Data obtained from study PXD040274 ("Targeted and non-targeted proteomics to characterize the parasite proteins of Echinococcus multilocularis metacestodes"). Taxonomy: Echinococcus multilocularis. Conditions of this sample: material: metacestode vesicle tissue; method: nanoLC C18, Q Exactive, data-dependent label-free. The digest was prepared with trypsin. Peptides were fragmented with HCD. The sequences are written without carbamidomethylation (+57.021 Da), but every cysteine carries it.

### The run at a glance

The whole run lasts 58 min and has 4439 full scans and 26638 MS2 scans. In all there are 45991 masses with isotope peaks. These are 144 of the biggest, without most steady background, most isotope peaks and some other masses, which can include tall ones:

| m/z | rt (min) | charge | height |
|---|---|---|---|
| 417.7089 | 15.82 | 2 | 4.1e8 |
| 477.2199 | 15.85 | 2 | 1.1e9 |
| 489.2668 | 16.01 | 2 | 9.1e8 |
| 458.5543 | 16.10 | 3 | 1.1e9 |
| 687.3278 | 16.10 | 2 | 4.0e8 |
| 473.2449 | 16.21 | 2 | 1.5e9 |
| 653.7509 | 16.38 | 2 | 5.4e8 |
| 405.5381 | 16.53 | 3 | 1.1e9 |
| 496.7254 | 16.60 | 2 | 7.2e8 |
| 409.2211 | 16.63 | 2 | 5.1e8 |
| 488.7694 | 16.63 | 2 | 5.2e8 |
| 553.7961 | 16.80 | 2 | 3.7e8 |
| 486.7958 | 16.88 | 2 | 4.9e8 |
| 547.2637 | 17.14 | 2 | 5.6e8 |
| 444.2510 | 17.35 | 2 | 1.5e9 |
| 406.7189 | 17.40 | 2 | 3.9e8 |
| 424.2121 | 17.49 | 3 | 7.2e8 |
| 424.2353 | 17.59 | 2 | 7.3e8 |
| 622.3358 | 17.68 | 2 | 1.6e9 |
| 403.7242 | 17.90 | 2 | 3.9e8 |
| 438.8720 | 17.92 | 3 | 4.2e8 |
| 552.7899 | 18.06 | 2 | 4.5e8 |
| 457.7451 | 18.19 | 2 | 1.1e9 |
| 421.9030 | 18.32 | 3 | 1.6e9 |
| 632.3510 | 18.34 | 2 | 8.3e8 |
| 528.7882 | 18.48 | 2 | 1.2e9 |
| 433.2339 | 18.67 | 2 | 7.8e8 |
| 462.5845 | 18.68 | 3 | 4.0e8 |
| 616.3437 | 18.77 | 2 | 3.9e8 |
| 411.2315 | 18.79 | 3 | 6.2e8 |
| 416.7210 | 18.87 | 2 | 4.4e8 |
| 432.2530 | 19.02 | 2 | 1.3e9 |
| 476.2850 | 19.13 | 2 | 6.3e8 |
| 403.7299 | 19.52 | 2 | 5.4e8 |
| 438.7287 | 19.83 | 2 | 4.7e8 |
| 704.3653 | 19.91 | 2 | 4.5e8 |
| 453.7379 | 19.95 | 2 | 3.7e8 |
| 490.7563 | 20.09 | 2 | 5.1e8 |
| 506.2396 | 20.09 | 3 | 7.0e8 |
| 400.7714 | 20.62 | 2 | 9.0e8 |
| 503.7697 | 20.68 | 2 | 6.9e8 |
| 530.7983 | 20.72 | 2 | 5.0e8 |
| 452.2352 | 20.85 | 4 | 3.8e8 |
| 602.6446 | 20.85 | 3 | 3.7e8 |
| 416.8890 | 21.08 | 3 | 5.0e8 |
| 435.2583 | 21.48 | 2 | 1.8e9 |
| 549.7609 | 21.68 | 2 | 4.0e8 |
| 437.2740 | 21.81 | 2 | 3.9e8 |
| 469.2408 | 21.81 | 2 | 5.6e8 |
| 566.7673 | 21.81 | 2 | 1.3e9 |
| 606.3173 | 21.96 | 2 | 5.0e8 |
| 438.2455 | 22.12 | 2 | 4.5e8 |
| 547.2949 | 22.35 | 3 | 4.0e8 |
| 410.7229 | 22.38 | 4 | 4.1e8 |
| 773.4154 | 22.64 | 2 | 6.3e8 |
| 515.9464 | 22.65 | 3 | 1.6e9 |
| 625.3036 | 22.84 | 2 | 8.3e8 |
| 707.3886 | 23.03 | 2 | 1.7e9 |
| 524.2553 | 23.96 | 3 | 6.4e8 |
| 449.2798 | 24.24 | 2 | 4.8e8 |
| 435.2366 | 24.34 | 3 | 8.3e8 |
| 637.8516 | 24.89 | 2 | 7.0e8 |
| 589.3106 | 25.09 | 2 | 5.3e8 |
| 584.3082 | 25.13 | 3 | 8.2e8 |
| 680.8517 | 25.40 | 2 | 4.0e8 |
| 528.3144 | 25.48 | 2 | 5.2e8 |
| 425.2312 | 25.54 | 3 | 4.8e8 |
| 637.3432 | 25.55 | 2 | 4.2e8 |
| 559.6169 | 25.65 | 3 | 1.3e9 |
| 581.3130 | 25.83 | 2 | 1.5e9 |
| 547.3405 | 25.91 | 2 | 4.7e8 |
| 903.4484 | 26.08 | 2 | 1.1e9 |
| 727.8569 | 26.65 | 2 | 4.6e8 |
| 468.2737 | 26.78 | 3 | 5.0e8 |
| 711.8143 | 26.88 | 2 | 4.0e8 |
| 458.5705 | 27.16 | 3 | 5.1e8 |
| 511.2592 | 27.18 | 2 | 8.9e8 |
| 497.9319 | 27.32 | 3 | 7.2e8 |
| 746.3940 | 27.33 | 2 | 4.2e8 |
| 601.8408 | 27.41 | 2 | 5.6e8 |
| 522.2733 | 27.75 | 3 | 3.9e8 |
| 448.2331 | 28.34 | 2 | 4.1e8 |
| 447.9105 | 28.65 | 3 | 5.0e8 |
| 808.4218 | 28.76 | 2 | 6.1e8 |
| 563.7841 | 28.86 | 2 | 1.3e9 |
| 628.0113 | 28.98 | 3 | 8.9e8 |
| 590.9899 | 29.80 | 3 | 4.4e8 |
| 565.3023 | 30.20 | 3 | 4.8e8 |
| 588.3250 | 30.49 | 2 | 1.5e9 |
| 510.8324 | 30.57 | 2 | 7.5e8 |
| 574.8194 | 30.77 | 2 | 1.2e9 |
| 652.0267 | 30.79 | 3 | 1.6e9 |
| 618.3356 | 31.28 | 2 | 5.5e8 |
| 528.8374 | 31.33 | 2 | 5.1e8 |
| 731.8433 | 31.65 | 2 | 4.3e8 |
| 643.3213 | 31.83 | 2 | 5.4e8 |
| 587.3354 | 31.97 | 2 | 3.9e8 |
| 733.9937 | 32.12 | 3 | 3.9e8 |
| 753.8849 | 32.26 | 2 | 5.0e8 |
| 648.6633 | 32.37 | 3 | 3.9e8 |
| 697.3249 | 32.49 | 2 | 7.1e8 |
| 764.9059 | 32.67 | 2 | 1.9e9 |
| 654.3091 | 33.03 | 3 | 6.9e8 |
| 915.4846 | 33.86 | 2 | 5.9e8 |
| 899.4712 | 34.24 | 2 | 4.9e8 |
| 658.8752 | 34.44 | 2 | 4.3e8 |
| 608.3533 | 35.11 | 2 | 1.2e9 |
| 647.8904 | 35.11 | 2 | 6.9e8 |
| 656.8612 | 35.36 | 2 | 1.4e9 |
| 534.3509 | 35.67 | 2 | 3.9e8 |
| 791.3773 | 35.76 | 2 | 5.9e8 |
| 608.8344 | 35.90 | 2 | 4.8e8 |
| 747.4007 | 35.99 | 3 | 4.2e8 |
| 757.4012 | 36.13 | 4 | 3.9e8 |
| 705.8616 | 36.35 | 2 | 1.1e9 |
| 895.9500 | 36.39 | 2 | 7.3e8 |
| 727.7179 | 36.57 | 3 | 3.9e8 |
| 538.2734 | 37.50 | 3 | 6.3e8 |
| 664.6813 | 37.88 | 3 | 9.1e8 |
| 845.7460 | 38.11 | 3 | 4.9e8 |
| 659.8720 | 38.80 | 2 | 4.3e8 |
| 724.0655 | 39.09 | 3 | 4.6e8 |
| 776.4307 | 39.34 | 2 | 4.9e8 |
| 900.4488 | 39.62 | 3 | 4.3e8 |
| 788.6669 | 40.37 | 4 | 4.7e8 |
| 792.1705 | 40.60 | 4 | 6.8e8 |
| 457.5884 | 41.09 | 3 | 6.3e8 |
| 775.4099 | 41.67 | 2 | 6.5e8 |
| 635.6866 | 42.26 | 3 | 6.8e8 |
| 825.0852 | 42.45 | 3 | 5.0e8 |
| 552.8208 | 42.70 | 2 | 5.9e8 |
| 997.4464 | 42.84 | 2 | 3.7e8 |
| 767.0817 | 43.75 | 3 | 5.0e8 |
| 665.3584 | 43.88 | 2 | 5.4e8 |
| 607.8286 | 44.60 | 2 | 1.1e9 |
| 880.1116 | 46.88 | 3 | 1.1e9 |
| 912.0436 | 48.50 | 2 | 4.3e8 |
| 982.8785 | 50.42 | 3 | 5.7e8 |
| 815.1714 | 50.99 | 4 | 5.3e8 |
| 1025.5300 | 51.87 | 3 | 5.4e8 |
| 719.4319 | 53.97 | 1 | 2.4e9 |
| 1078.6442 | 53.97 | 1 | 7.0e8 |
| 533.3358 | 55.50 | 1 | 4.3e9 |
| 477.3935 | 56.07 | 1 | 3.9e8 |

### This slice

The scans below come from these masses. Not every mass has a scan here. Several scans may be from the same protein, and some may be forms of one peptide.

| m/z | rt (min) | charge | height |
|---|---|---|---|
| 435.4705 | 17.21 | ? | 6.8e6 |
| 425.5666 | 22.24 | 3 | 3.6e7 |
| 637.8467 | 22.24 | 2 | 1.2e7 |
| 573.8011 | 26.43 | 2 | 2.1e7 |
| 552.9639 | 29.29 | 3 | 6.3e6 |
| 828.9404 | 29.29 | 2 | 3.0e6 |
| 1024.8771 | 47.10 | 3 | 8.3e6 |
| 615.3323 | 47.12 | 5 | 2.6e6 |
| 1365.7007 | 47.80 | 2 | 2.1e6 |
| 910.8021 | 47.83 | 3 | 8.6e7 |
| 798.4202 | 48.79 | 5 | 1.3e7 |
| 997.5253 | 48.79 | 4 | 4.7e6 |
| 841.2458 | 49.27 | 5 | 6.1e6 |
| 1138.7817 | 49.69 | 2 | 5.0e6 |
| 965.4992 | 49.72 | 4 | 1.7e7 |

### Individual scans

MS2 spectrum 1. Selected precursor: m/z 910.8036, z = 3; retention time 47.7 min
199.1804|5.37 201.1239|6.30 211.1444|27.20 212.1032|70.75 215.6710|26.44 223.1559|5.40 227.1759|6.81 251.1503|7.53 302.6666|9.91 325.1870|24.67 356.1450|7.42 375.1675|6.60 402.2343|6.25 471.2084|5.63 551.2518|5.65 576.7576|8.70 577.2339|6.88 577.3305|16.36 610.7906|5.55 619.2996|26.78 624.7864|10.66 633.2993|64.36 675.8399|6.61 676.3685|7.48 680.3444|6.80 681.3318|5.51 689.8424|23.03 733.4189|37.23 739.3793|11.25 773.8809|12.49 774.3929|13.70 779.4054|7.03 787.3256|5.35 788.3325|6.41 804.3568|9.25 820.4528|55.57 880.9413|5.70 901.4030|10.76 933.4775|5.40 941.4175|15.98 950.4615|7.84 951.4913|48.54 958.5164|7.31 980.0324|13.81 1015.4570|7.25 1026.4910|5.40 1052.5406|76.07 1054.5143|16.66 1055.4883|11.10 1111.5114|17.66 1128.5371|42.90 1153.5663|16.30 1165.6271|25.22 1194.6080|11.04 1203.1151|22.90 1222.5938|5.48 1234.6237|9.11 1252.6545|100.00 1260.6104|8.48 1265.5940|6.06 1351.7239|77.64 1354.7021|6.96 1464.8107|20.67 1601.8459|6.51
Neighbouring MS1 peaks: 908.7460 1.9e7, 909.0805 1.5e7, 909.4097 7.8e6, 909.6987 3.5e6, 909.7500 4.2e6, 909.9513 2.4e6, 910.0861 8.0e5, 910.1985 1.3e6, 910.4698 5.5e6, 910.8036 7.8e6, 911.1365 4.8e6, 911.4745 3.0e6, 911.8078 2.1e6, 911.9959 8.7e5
Suggested sequence: LPNPNYSDLNHLVSLTMSGVTTSLR with an M+1 precursor - high
Peak assignments: y(5) = 577.33 | y(7) = 733.42 | y(8) = 820.45 | y(9) = 951.49 | y(10) = 1052.54 | y(11) = 1165.63 | y(12) = 1252.65 | y(13) = 1351.72 | y(13)²⁺ = 676.37 | y(14) = 1464.81 | y(22)²⁺ = 1203.12 | b(2) = 211.14 | b(3) = 325.19 | b(8) = 901.40 | b(10) = 1128.54 | b(11) = 1265.59 | b(11)²⁺ = 633.30 | b(12)²⁺ = 689.84 | b(13)²⁺ = 739.38 | y(9)-H2O = 933.48 | y(22)-NH3²⁺ = 1194.61 | b(6)-H2O = 681.33 | b(10)-NH3 = 1111.51 | b(11)-NH3²⁺ = 624.79 | b(14)-H2O²⁺ = 773.88 | b(16)-H2O²⁺ = 880.94 | int SL = 201.12 | int PN = 212.10 | int HL-CO = 223.16 | int HL = 251.15 | int PNY = 375.17

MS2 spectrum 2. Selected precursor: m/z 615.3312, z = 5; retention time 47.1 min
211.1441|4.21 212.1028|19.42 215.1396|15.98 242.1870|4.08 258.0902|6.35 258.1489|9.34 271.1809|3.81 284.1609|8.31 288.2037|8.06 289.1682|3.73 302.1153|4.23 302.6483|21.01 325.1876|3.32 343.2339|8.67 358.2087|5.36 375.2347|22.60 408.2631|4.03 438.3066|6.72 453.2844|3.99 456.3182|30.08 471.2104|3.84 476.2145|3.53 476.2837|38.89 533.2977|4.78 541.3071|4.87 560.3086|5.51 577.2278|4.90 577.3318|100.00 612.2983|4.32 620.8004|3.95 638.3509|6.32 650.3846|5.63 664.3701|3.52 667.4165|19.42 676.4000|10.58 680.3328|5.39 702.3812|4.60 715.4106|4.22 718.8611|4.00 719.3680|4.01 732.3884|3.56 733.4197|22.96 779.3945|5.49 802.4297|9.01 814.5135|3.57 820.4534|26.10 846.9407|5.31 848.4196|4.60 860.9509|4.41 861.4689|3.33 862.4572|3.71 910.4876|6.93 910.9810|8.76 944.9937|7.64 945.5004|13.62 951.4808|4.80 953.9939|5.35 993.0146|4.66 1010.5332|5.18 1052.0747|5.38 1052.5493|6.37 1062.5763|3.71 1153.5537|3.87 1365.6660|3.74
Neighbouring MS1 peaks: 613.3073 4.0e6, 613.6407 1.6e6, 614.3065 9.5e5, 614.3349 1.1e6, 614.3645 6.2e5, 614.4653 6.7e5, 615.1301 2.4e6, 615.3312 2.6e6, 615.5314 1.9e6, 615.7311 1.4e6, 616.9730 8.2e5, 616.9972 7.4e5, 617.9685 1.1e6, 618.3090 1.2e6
Suggested sequence: TLKLPNPNYSDLNHLVSLTMSGVTTSLR with an M+1 precursor - high
Peak assignments: y(2) = 288.20 | y(3) = 375.23 | y(4) = 476.28 | y(5) = 577.33 | y(5)²⁺ = 289.17 | y(6) = 676.40 | y(7) = 733.42 | y(8) = 820.45 | y(9) = 951.48 | y(10) = 1052.55 | b(2) = 215.14 | b(3) = 343.23 | b(4) = 456.32 | b(6) = 667.42 | b(15)²⁺ = 860.95 | b(16)²⁺ = 910.49 | b(17)²⁺ = 953.99 | b(18)²⁺ = 1010.53 | y(2)-NH3 = 271.18 | y(3)-NH3 = 358.21 | y(5)-NH3 = 560.31 | y(7)-H2O = 715.41 | y(8)-H2O = 802.43 | b(4)-H2O = 438.31 | b(6)-NH3 = 650.38 | b(17)-H2O²⁺ = 944.99 | b(17)-NH3²⁺ = 945.50 | b(19)-H2O²⁺ = 1052.07 | int LP = 211.14 | int PN = 212.10 | int LK = 242.19 | int LPN = 325.19 | int KLPN = 453.28 | int PNYSD = 577.23

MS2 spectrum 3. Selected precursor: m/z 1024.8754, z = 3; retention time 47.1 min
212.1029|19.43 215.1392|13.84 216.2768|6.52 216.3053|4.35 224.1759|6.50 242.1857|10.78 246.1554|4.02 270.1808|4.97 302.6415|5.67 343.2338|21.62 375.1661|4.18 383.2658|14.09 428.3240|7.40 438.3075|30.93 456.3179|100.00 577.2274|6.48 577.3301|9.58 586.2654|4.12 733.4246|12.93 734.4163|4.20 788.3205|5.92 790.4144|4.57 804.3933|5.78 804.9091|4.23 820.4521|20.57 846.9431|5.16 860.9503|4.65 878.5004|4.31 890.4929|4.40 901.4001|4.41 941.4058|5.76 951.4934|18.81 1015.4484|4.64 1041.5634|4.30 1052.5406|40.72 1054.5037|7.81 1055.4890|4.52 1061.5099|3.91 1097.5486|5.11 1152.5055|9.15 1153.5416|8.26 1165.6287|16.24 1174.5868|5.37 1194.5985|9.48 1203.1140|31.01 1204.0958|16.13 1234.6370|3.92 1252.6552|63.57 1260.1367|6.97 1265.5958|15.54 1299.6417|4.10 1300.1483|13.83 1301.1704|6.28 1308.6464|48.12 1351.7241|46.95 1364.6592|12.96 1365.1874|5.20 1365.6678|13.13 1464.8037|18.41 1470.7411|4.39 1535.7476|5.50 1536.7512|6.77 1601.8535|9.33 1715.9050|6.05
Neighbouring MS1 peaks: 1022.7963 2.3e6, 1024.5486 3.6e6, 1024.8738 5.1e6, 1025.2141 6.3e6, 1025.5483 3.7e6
Suggested sequence: TLKLPNPNYSDLNHLVSLTMSGVTTSLR with an M+1 precursor - high
Peak assignments: y(5) = 577.33 | y(7) = 733.42 | y(8) = 820.45 | y(9) = 951.49 | y(10) = 1052.54 | y(11) = 1165.63 | y(12) = 1252.66 | y(13) = 1351.72 | y(14) = 1464.80 | y(15) = 1601.85 | y(16) = 1715.91 | y(20)²⁺ = 1097.55 | y(22)²⁺ = 1203.11 | y(23)²⁺ = 1260.14 | y(24)²⁺ = 1308.65 | y(25)²⁺ = 1365.19 | b(2) = 215.14 | b(3) = 343.23 | b(4) = 456.32 | b(8) = 878.50 | b(9) = 1041.56 | b(13) = 1470.74 | b(15)²⁺ = 860.95 | y(12)-H2O = 1234.64 | y(22)-NH3²⁺ = 1194.60 | y(24)-H2O²⁺ = 1299.64 | y(24)-NH3²⁺ = 1300.15 | b(4)-H2O = 438.31 | a(4) = 428.32 | int PN = 212.10 | int LK = 242.19 | int PNY = 375.17 | int PNYSD = 577.23 | int PNPNY = 586.27

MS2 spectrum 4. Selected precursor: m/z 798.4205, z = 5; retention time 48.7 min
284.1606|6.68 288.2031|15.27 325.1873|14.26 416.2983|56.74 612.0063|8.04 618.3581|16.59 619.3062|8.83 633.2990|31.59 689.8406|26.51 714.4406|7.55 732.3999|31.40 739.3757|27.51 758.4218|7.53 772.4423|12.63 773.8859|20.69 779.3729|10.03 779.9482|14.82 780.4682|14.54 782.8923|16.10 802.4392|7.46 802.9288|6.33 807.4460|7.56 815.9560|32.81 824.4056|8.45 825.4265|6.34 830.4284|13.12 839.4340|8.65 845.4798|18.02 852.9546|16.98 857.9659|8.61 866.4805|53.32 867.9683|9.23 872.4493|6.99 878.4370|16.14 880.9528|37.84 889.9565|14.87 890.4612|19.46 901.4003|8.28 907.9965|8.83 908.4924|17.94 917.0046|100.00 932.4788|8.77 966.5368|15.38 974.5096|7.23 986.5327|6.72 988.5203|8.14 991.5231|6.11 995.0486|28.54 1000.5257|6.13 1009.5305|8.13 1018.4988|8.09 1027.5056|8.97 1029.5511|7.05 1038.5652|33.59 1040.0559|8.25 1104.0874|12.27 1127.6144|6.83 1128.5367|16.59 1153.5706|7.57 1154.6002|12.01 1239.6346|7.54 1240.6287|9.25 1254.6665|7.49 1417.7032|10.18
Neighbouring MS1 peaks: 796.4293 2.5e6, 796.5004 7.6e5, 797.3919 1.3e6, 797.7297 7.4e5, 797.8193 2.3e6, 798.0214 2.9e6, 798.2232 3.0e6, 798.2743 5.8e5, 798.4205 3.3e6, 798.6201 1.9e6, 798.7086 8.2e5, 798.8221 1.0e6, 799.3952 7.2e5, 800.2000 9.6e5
Suggested sequence: LPNPNYSDLNHLVSLTMSGVTTSLRFPGQLNSDLRK with an M+3 precursor - fairly high
Peak assignments: y(3) = 416.30 | y(5) = 618.36 | y(6) = 732.40 | y(7) = 845.48 | y(10) = 1127.61 | y(13)²⁺ = 772.44 | y(14)²⁺ = 815.96 | y(15)²⁺ = 866.48 | y(16)²⁺ = 917.00 | y(17)²⁺ = 966.54 | y(18)²⁺ = 995.05 | y(19)²⁺ = 1038.57 | y(20)²⁺ = 1104.09 | y(21)²⁺ = 1154.60 | y(23)²⁺ = 1254.67 | b(3) = 325.19 | b(8) = 901.40 | b(10) = 1128.54 | b(11)²⁺ = 633.30 | b(12)²⁺ = 689.84 | b(13)²⁺ = 739.38 | b(14)²⁺ = 782.89 | b(15)²⁺ = 839.43 | b(16)²⁺ = 889.96 | b(19)²⁺ = 1027.51 | y(14)-NH3²⁺ = 807.45 | y(15)-NH3²⁺ = 857.97 | y(16)-H2O²⁺ = 908.00 | y(16)-NH3²⁺ = 908.49 | y(18)-NH3²⁺ = 986.53 | y(19)-H2O²⁺ = 1029.55 | b(14)-H2O²⁺ = 773.89 | b(15)-H2O²⁺ = 830.43 | b(16)-H2O²⁺ = 880.95 | b(19)-H2O²⁺ = 1018.50 | b(16)²⁺ iso1 = 890.46

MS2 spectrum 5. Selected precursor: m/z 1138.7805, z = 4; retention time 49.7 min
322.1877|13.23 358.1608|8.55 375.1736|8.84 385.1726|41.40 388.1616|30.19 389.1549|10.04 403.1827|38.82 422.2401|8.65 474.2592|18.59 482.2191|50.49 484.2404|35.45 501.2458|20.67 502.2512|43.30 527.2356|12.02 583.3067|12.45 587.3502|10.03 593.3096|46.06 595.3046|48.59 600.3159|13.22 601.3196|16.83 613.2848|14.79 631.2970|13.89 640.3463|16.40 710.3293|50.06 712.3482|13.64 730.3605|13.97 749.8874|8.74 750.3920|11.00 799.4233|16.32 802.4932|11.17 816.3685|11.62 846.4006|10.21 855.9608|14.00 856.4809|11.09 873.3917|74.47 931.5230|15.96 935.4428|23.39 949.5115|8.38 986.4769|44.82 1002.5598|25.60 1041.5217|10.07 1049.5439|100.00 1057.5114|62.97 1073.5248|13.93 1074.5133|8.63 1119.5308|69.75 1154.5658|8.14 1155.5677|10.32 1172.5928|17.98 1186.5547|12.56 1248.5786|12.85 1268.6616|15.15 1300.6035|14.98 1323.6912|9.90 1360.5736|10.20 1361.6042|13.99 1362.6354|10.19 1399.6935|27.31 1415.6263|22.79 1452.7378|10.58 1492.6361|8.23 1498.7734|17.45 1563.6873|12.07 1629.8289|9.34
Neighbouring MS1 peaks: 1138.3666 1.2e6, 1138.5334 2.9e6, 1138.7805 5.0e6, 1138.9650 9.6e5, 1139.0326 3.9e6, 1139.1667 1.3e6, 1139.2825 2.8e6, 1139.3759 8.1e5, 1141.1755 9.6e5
Suggested sequence: VSDTVVEPYNATLSVHQLVESTDETFCIDNEALYDICFR with an M+2 precursor - low or VSDTVVEPYN[+0.9840]ATLSVHQLVESTDETFCIDNEALYDICFR with an M+1 precursor - very low or VSDTVVEPYNATLSVHQ[+0.9840]LVESTDETFCIDNEALYDICFR with an M+1 precursor - very low
The extra dalton could be deamidation or an isotope peak.
Peak assignments for the first candidate: y(2) = 322.19 | y(3) = 482.22 | y(4) = 595.30 | y(5) = 710.33 | y(6) = 873.39 | y(7) = 986.48 | y(8) = 1057.51 | y(9) = 1186.55 | y(10) = 1300.60 | y(11) = 1415.63 | b(4) = 403.18 | b(5) = 502.25 | b(6) = 601.32 | b(7) = 730.36 | b(4)-H2O = 385.17 | b(5)-H2O = 484.24 | b(6)-H2O = 583.31 | b(7)-H2O = 712.35 | a(5) = 474.26

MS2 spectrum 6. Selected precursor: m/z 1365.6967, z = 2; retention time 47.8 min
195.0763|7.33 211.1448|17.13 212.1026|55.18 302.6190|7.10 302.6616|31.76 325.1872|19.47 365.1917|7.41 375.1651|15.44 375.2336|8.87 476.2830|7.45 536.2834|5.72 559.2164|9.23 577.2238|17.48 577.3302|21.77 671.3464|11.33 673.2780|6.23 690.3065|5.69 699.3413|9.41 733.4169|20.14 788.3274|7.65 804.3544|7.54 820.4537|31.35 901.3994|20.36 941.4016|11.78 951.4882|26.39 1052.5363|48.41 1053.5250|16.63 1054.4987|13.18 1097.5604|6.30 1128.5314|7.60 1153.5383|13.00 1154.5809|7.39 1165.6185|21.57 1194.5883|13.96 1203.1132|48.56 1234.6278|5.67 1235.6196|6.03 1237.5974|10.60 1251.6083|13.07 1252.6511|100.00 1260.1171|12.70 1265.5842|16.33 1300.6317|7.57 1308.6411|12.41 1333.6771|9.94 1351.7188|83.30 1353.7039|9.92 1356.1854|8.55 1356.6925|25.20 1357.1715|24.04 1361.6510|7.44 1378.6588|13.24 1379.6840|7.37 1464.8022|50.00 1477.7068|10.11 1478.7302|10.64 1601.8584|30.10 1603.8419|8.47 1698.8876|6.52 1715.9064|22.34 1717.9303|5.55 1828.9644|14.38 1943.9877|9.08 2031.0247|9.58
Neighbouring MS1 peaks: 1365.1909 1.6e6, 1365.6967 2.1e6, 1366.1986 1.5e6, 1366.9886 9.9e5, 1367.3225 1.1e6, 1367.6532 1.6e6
Suggested sequence: LPNPNYSDLNHLVSLTMSGVTTSLR with an M+1 precursor - high
Peak assignments: y(3) = 375.23 | y(4) = 476.28 | y(5) = 577.33 | y(7) = 733.42 | y(8) = 820.45 | y(9) = 951.49 | y(10) = 1052.54 | y(11) = 1165.62 | y(12) = 1252.65 | y(13) = 1351.72 | y(14) = 1464.80 | y(15) = 1601.86 | y(16) = 1715.91 | y(17) = 1828.96 | y(18) = 1943.99 | y(19) = 2031.02 | y(20)²⁺ = 1097.56 | y(21)²⁺ = 1154.58 | y(22)²⁺ = 1203.11 | y(23)²⁺ = 1260.12 | y(24)²⁺ = 1308.64 | b(2) = 211.14 | b(3) = 325.19 | b(5) = 536.28 | b(6) = 699.34 | b(8) = 901.40 | b(10) = 1128.53 | b(11) = 1265.58 | b(12) = 1378.66 | y(12)-H2O = 1234.63 | y(12)-NH3 = 1235.62 | y(16)-NH3 = 1698.89 | y(22)-NH3²⁺ = 1194.59 | y(23)-NH3²⁺ = 1251.61 | b(12)-NH3 = 1361.65 | a(6) = 671.35 | a(11) = 1237.60 | prec-H2O²⁺ = 1356.19 | prec-NH3²⁺ = 1356.69 | int PN = 212.10 | int LNH = 365.19 | int PNY = 375.17 | int PNYSD = 577.22 | int PNYSDL = 690.31

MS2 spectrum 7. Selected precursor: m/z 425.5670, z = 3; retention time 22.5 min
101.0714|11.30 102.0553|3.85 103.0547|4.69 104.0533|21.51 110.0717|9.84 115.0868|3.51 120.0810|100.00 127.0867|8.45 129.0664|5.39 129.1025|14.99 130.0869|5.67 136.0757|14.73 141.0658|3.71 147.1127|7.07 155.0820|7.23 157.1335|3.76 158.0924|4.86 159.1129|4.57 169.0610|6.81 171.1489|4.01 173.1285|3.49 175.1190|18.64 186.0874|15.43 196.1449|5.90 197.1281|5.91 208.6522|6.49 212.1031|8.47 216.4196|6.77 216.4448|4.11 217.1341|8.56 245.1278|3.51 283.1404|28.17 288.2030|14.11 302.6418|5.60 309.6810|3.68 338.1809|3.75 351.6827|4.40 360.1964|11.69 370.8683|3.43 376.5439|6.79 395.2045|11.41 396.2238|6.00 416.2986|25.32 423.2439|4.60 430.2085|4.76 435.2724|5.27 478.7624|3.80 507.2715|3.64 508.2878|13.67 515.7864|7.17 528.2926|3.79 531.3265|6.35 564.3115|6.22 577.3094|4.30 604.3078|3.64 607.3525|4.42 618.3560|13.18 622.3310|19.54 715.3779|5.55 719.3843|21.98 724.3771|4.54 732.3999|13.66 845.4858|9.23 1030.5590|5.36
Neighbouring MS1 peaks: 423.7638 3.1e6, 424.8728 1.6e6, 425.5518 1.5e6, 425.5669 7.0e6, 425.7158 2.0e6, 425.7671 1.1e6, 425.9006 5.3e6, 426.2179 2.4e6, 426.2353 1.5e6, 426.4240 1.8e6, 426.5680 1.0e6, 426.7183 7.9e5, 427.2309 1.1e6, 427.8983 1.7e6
Suggested sequence: FPGQLNSDLRK - high
Peak assignments: y(1) = 147.11 | y(3) = 416.30 | y(3)²⁺ = 208.65 | y(4) = 531.33 | y(5) = 618.36 | y(5)²⁺ = 309.68 | y(6) = 732.40 | y(7) = 845.49 | y(7)²⁺ = 423.24 | y(9) = 1030.56 | y(9)²⁺ = 515.79 | y(10)²⁺ = 564.31 | y(10)³⁺ = 376.54 | b(2) = 245.13 | b(4) = 430.21 | y(1)-H2O = 129.10 | y(1)-NH3 = 130.09 | y(6)-NH3 = 715.38 | y(8)-NH3²⁺ = 478.76 | y(9)-NH3²⁺ = 507.27 | a(2) = 217.13 | int PGQ = 283.14 | int PGQL = 396.22 | immonium Q = 101.07 | immonium F = 120.08

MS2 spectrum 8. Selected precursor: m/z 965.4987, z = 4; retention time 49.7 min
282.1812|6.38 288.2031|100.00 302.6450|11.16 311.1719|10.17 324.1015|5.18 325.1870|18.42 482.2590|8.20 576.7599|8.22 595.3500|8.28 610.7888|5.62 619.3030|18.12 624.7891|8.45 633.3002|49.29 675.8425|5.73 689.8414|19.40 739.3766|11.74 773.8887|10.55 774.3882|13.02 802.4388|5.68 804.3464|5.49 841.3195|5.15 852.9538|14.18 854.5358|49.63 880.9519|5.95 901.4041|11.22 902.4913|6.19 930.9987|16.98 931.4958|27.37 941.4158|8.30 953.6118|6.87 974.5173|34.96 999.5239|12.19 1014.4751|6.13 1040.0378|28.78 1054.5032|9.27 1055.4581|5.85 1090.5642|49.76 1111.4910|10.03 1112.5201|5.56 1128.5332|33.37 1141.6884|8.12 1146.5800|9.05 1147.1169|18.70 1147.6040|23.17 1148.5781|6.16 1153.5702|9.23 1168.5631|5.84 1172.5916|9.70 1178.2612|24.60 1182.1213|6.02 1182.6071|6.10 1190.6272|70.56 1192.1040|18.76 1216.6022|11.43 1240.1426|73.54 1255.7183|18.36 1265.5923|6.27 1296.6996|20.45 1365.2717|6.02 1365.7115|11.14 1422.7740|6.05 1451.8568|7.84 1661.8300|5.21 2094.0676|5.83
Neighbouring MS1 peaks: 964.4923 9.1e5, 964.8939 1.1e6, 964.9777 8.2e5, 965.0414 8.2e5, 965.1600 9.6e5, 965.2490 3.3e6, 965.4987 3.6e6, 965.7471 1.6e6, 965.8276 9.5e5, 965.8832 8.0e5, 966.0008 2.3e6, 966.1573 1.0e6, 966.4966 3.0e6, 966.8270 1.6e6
Suggested sequence: LPNPNYSDLNHLVSLTMSGVTTSLRFPGQLNSDLR with an M+2 precursor - high
Peak assignments: y(2) = 288.20 | y(9) = 999.52 | y(10) = 1146.58 | y(14)²⁺ = 802.44 | y(15)²⁺ = 852.95 | y(16)²⁺ = 902.49 | y(17)²⁺ = 931.00 | y(18)²⁺ = 974.52 | y(19)²⁺ = 1040.04 | y(20)²⁺ = 1090.56 | y(21)²⁺ = 1147.12 | y(22)²⁺ = 1190.63 | y(23)²⁺ = 1240.14 | y(24)²⁺ = 1296.70 | y(32)³⁺ = 1178.26 | b(3) = 325.19 | b(8) = 901.40 | b(10) = 1128.53 | b(11) = 1265.59 | b(11)²⁺ = 633.30 | b(12)²⁺ = 689.84 | b(13)²⁺ = 739.38 | y(22)-NH3²⁺ = 1182.12 | b(11)-NH3²⁺ = 624.79 | b(14)-H2O²⁺ = 773.89 | b(14)-NH3²⁺ = 774.39 | b(16)-H2O²⁺ = 880.95 | y(17)²⁺ iso1 = 931.50

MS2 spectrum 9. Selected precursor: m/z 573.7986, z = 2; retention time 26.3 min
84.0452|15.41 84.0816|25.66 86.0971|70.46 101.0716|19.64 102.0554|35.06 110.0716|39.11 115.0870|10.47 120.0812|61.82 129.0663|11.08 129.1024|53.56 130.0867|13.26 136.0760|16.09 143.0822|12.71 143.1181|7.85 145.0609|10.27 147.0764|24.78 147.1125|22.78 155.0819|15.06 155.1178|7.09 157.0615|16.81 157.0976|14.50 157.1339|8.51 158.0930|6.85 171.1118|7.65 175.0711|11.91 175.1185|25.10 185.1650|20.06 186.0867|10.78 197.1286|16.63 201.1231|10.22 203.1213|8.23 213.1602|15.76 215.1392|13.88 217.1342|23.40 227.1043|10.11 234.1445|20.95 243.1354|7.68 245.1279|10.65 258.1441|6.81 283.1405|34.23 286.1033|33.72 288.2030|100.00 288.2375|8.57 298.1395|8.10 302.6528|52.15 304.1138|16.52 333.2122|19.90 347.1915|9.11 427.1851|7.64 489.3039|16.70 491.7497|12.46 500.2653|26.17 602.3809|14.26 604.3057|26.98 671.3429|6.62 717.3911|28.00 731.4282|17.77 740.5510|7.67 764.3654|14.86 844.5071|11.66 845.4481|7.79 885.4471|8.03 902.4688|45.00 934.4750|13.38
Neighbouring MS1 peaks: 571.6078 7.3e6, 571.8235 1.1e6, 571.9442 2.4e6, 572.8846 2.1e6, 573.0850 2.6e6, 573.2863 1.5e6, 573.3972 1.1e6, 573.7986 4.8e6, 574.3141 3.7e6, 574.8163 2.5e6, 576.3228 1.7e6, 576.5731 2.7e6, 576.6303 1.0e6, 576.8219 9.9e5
Against scan 7, this peptide measures about 128.10 Da lighter. Recurring here: that scan's b(2). Shifted by that mass, divided by the ion's charge: that scan's y(3) to 288.20 (y(2) here), y(6) to 604.31 (y(5) here), y(7) to 717.39 (y(6) here), y(9) to 902.47 (y(8) here), y(10)²⁺ to 500.27 (y(9)²⁺ here).
Suggested sequence: FPGQLNSDLR - high
Peak assignments: y(1) = 175.12 | y(2) = 288.20 | y(5) = 604.31 | y(5)²⁺ = 302.65 | y(6) = 717.39 | y(7) = 845.45 | y(8) = 902.47 | y(9)²⁺ = 500.27 | b(2) = 245.13 | y(1)-NH3 = 158.09 | y(8)-NH3 = 885.45 | y(9)-NH3²⁺ = 491.75 | a(2) = 217.13 | int PGQ = 283.14 | immonium Q-NH3 = 84.05 | immonium L/I = 86.10 | immonium Q = 101.07 | immonium F = 120.08
Further peaks fit a co-eluting peptide: SSEIEIGVVSK, charge 2, m/z 574.31; its peaks: y(1) = 147.11 | b(2) = 175.07 | y(2) = 234.14 | b(3) = 304.11 | y(3) = 333.21 | y(5) = 489.30 | y(7) = 731.43

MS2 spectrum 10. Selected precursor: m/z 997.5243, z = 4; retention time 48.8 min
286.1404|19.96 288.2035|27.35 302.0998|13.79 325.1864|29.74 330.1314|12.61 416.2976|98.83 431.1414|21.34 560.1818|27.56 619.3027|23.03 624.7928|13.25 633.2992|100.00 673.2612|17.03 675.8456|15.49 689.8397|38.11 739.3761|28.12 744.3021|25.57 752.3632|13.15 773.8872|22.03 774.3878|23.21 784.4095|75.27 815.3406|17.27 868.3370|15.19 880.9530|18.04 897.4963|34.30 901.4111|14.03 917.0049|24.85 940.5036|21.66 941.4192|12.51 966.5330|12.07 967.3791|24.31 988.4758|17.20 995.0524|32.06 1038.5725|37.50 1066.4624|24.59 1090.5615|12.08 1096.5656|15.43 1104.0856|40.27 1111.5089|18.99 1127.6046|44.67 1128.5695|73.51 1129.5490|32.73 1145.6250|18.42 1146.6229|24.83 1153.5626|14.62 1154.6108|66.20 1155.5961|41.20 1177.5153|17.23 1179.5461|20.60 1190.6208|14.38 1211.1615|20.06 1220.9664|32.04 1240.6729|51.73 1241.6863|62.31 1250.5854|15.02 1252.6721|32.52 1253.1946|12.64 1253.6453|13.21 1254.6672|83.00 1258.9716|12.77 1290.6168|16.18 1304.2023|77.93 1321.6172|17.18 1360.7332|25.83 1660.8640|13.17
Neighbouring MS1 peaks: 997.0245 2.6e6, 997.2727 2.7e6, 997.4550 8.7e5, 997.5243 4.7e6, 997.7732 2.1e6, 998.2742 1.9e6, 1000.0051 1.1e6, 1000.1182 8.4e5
Suggested sequence: LPNPNYSDLNHLVSLTMSGVTTSLRFPGQLNSDLRK with an M+2 precursor - fairly high
Peak assignments: y(3) = 416.30 | y(10) = 1127.60 | y(16)²⁺ = 917.00 | y(17)²⁺ = 966.53 | y(18)²⁺ = 995.05 | y(19)²⁺ = 1038.57 | y(20)²⁺ = 1104.09 | y(21)²⁺ = 1154.61 | y(22)²⁺ = 1211.16 | y(23)²⁺ = 1254.67 | y(24)²⁺ = 1304.20 | y(25)²⁺ = 1360.73 | y(33)³⁺ = 1220.97 | y(34)³⁺ = 1258.97 | b(3) = 325.19 | b(8) = 901.41 | b(11)²⁺ = 633.30 | b(12)²⁺ = 689.84 | b(13)²⁺ = 739.38 | y(21)-H2O²⁺ = 1145.63 | b(10)-NH3 = 1111.51 | b(11)-NH3²⁺ = 624.79 | b(14)-H2O²⁺ = 773.89 | b(14)-NH3²⁺ = 774.39 | b(15)-NH3 = 1660.86 | b(16)-H2O²⁺ = 880.95

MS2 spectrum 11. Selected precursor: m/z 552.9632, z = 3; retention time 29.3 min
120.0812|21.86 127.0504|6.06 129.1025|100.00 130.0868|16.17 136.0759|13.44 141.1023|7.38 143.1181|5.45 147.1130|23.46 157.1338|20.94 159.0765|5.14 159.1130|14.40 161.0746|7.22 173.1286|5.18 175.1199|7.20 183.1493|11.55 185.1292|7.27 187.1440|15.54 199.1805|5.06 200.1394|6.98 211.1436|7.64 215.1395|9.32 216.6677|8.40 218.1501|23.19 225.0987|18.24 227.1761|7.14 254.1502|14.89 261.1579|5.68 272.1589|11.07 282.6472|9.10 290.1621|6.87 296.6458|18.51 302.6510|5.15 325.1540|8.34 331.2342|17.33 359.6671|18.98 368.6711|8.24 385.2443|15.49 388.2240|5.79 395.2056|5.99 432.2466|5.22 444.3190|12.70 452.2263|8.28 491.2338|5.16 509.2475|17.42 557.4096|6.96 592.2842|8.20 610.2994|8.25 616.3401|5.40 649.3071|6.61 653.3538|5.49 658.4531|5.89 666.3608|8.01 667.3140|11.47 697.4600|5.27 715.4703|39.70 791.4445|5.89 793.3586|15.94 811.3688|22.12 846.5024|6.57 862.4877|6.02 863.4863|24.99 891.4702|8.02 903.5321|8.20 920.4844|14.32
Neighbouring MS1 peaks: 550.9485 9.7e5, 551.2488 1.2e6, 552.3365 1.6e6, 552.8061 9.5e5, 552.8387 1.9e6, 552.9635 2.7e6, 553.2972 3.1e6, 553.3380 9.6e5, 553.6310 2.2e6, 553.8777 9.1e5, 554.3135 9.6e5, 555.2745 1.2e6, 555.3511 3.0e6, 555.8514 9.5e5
Suggested sequence: HSLGGGTGSGMGTLLIAK - high
Peak assignments: y(1) = 147.11 | y(2) = 218.15 | y(3) = 331.23 | y(4) = 444.32 | y(5) = 557.41 | y(6) = 658.45 | y(7) = 715.47 | y(8) = 846.50 | y(9) = 903.53 | b(2) = 225.10 | b(4) = 395.21 | b(5) = 452.23 | b(6) = 509.25 | b(7) = 610.30 | b(8) = 667.31 | b(10) = 811.37 | y(1)-H2O = 129.10 | y(1)-NH3 = 130.09 | y(2)-H2O = 200.14 | y(7)-H2O = 697.46 | b(6)-H2O = 491.23 | b(7)-H2O = 592.28 | b(7)-H2O²⁺ = 296.65 | b(8)-H2O = 649.31 | b(8)-H2O²⁺ = 325.15 | b(9)-H2O²⁺ = 368.67 | b(10)-H2O = 793.36 | int IA-CO = 157.13 | int GT = 159.08 | int IA = 185.13 | int TL-CO = 187.14 | int LL-CO = 199.18 | int TL = 215.14 | int LL = 227.18 | int GTL-H2O = 254.15 | int GTL = 272.16 | int GTLL = 385.24

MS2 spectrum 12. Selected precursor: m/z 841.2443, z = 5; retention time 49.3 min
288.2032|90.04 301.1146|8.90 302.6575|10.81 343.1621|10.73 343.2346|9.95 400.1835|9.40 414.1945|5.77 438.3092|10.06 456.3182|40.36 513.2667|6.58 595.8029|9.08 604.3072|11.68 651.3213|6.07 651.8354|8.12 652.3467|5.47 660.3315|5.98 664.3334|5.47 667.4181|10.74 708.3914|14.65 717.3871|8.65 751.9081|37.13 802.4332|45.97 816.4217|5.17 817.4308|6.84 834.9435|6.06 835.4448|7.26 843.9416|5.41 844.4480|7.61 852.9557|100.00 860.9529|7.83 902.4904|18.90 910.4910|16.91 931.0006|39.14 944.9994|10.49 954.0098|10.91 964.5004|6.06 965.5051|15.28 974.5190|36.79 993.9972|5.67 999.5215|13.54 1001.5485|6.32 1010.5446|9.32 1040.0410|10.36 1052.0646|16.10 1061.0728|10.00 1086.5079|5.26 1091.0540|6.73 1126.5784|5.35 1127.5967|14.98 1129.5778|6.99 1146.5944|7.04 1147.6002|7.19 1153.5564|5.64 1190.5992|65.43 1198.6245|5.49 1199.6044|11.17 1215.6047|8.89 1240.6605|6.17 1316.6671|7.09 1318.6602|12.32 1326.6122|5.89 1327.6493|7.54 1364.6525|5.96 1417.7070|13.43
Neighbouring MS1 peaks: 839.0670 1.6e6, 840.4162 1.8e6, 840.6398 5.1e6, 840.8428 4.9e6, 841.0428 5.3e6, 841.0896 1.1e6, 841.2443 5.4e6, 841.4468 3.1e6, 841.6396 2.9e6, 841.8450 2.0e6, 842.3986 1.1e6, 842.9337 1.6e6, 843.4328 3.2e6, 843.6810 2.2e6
Suggested sequence: TLKLPNPNYSDLNHLVSLTMSGVTTSLRFPGQLNSDLR with an M+3 precursor - high
Peak assignments: y(2) = 288.20 | y(5) = 604.31 | y(5)²⁺ = 302.66 | y(6) = 717.39 | y(9) = 999.52 | y(10) = 1146.59 | y(12)²⁺ = 708.39 | y(13)²⁺ = 751.91 | y(14)²⁺ = 802.43 | y(15)²⁺ = 852.96 | y(16)²⁺ = 902.49 | y(17)²⁺ = 931.00 | y(18)²⁺ = 974.52 | y(19)²⁺ = 1040.04 | b(3) = 343.23 | b(4) = 456.32 | b(6) = 667.42 | b(15)²⁺ = 860.95 | b(16)²⁺ = 910.49 | b(17)²⁺ = 954.01 | b(18)²⁺ = 1010.54 | b(19)²⁺ = 1061.07 | b(20)²⁺ = 1126.58 | b(22)²⁺ = 1198.62 | y(10)-NH3 = 1129.58 | y(15)-H2O²⁺ = 843.94 | y(15)-NH3²⁺ = 844.45 | y(18)-H2O²⁺ = 965.51 | b(4)-H2O = 438.31 | b(17)-H2O²⁺ = 945.00 | b(18)-H2O²⁺ = 1001.55 | b(19)-H2O²⁺ = 1052.06 | int DLN = 343.16 | y(10) iso1 = 1147.60

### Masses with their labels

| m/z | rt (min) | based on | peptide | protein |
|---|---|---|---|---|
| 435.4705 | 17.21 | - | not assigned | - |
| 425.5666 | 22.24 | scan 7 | FPGQLNSDLRK | TUB-3 |
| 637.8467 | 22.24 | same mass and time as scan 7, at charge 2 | FPGQLNSDLRK | TUB-3 |
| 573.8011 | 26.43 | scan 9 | FPGQLNSDLR | TUB-3 |
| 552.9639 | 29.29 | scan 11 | HSLGGGTGSGMGTLLIAK | TUB-3 |
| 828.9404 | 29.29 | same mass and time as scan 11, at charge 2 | HSLGGGTGSGMGTLLIAK | TUB-3 |
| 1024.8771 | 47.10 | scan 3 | TLKLPNPNYSDLNHLVSLTMSGVTTSLR with an M+1 precursor | TUB-3 |
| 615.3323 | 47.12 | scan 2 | TLKLPNPNYSDLNHLVSLTMSGVTTSLR with an M+1 precursor | TUB-3 |
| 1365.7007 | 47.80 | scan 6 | LPNPNYSDLNHLVSLTMSGVTTSLR with an M+1 precursor | TUB-3 |
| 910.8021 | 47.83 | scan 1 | LPNPNYSDLNHLVSLTMSGVTTSLR with an M+1 precursor | TUB-3 |
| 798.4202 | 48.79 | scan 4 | LPNPNYSDLNHLVSLTMSGVTTSLRFPGQLNSDLRK with an M+3 precursor | TUB-3 |
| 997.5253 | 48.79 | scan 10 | LPNPNYSDLNHLVSLTMSGVTTSLRFPGQLNSDLRK with an M+2 precursor | TUB-3 |
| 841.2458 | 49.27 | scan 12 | TLKLPNPNYSDLNHLVSLTMSGVTTSLRFPGQLNSDLR with an M+3 precursor | TUB-3 |
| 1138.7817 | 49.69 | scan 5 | VSDTVVEPYNATLSVHQLVESTDETFCIDNEALYDICFR with an M+2 precursor (uncertain) | TUB-3 |
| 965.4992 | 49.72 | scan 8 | LPNPNYSDLNHLVSLTMSGVTTSLRFPGQLNSDLR with an M+2 precursor | TUB-3 |

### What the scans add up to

- Scans 1, 2, 3, 4, 5, 6, 7, 8, 9, 10, 11 and 12: 9 peptides of Tubulin beta-3 chain (TUB-3, Q9NFZ5). These scans cover residues 137-154 and 175-252 of its 443 residues.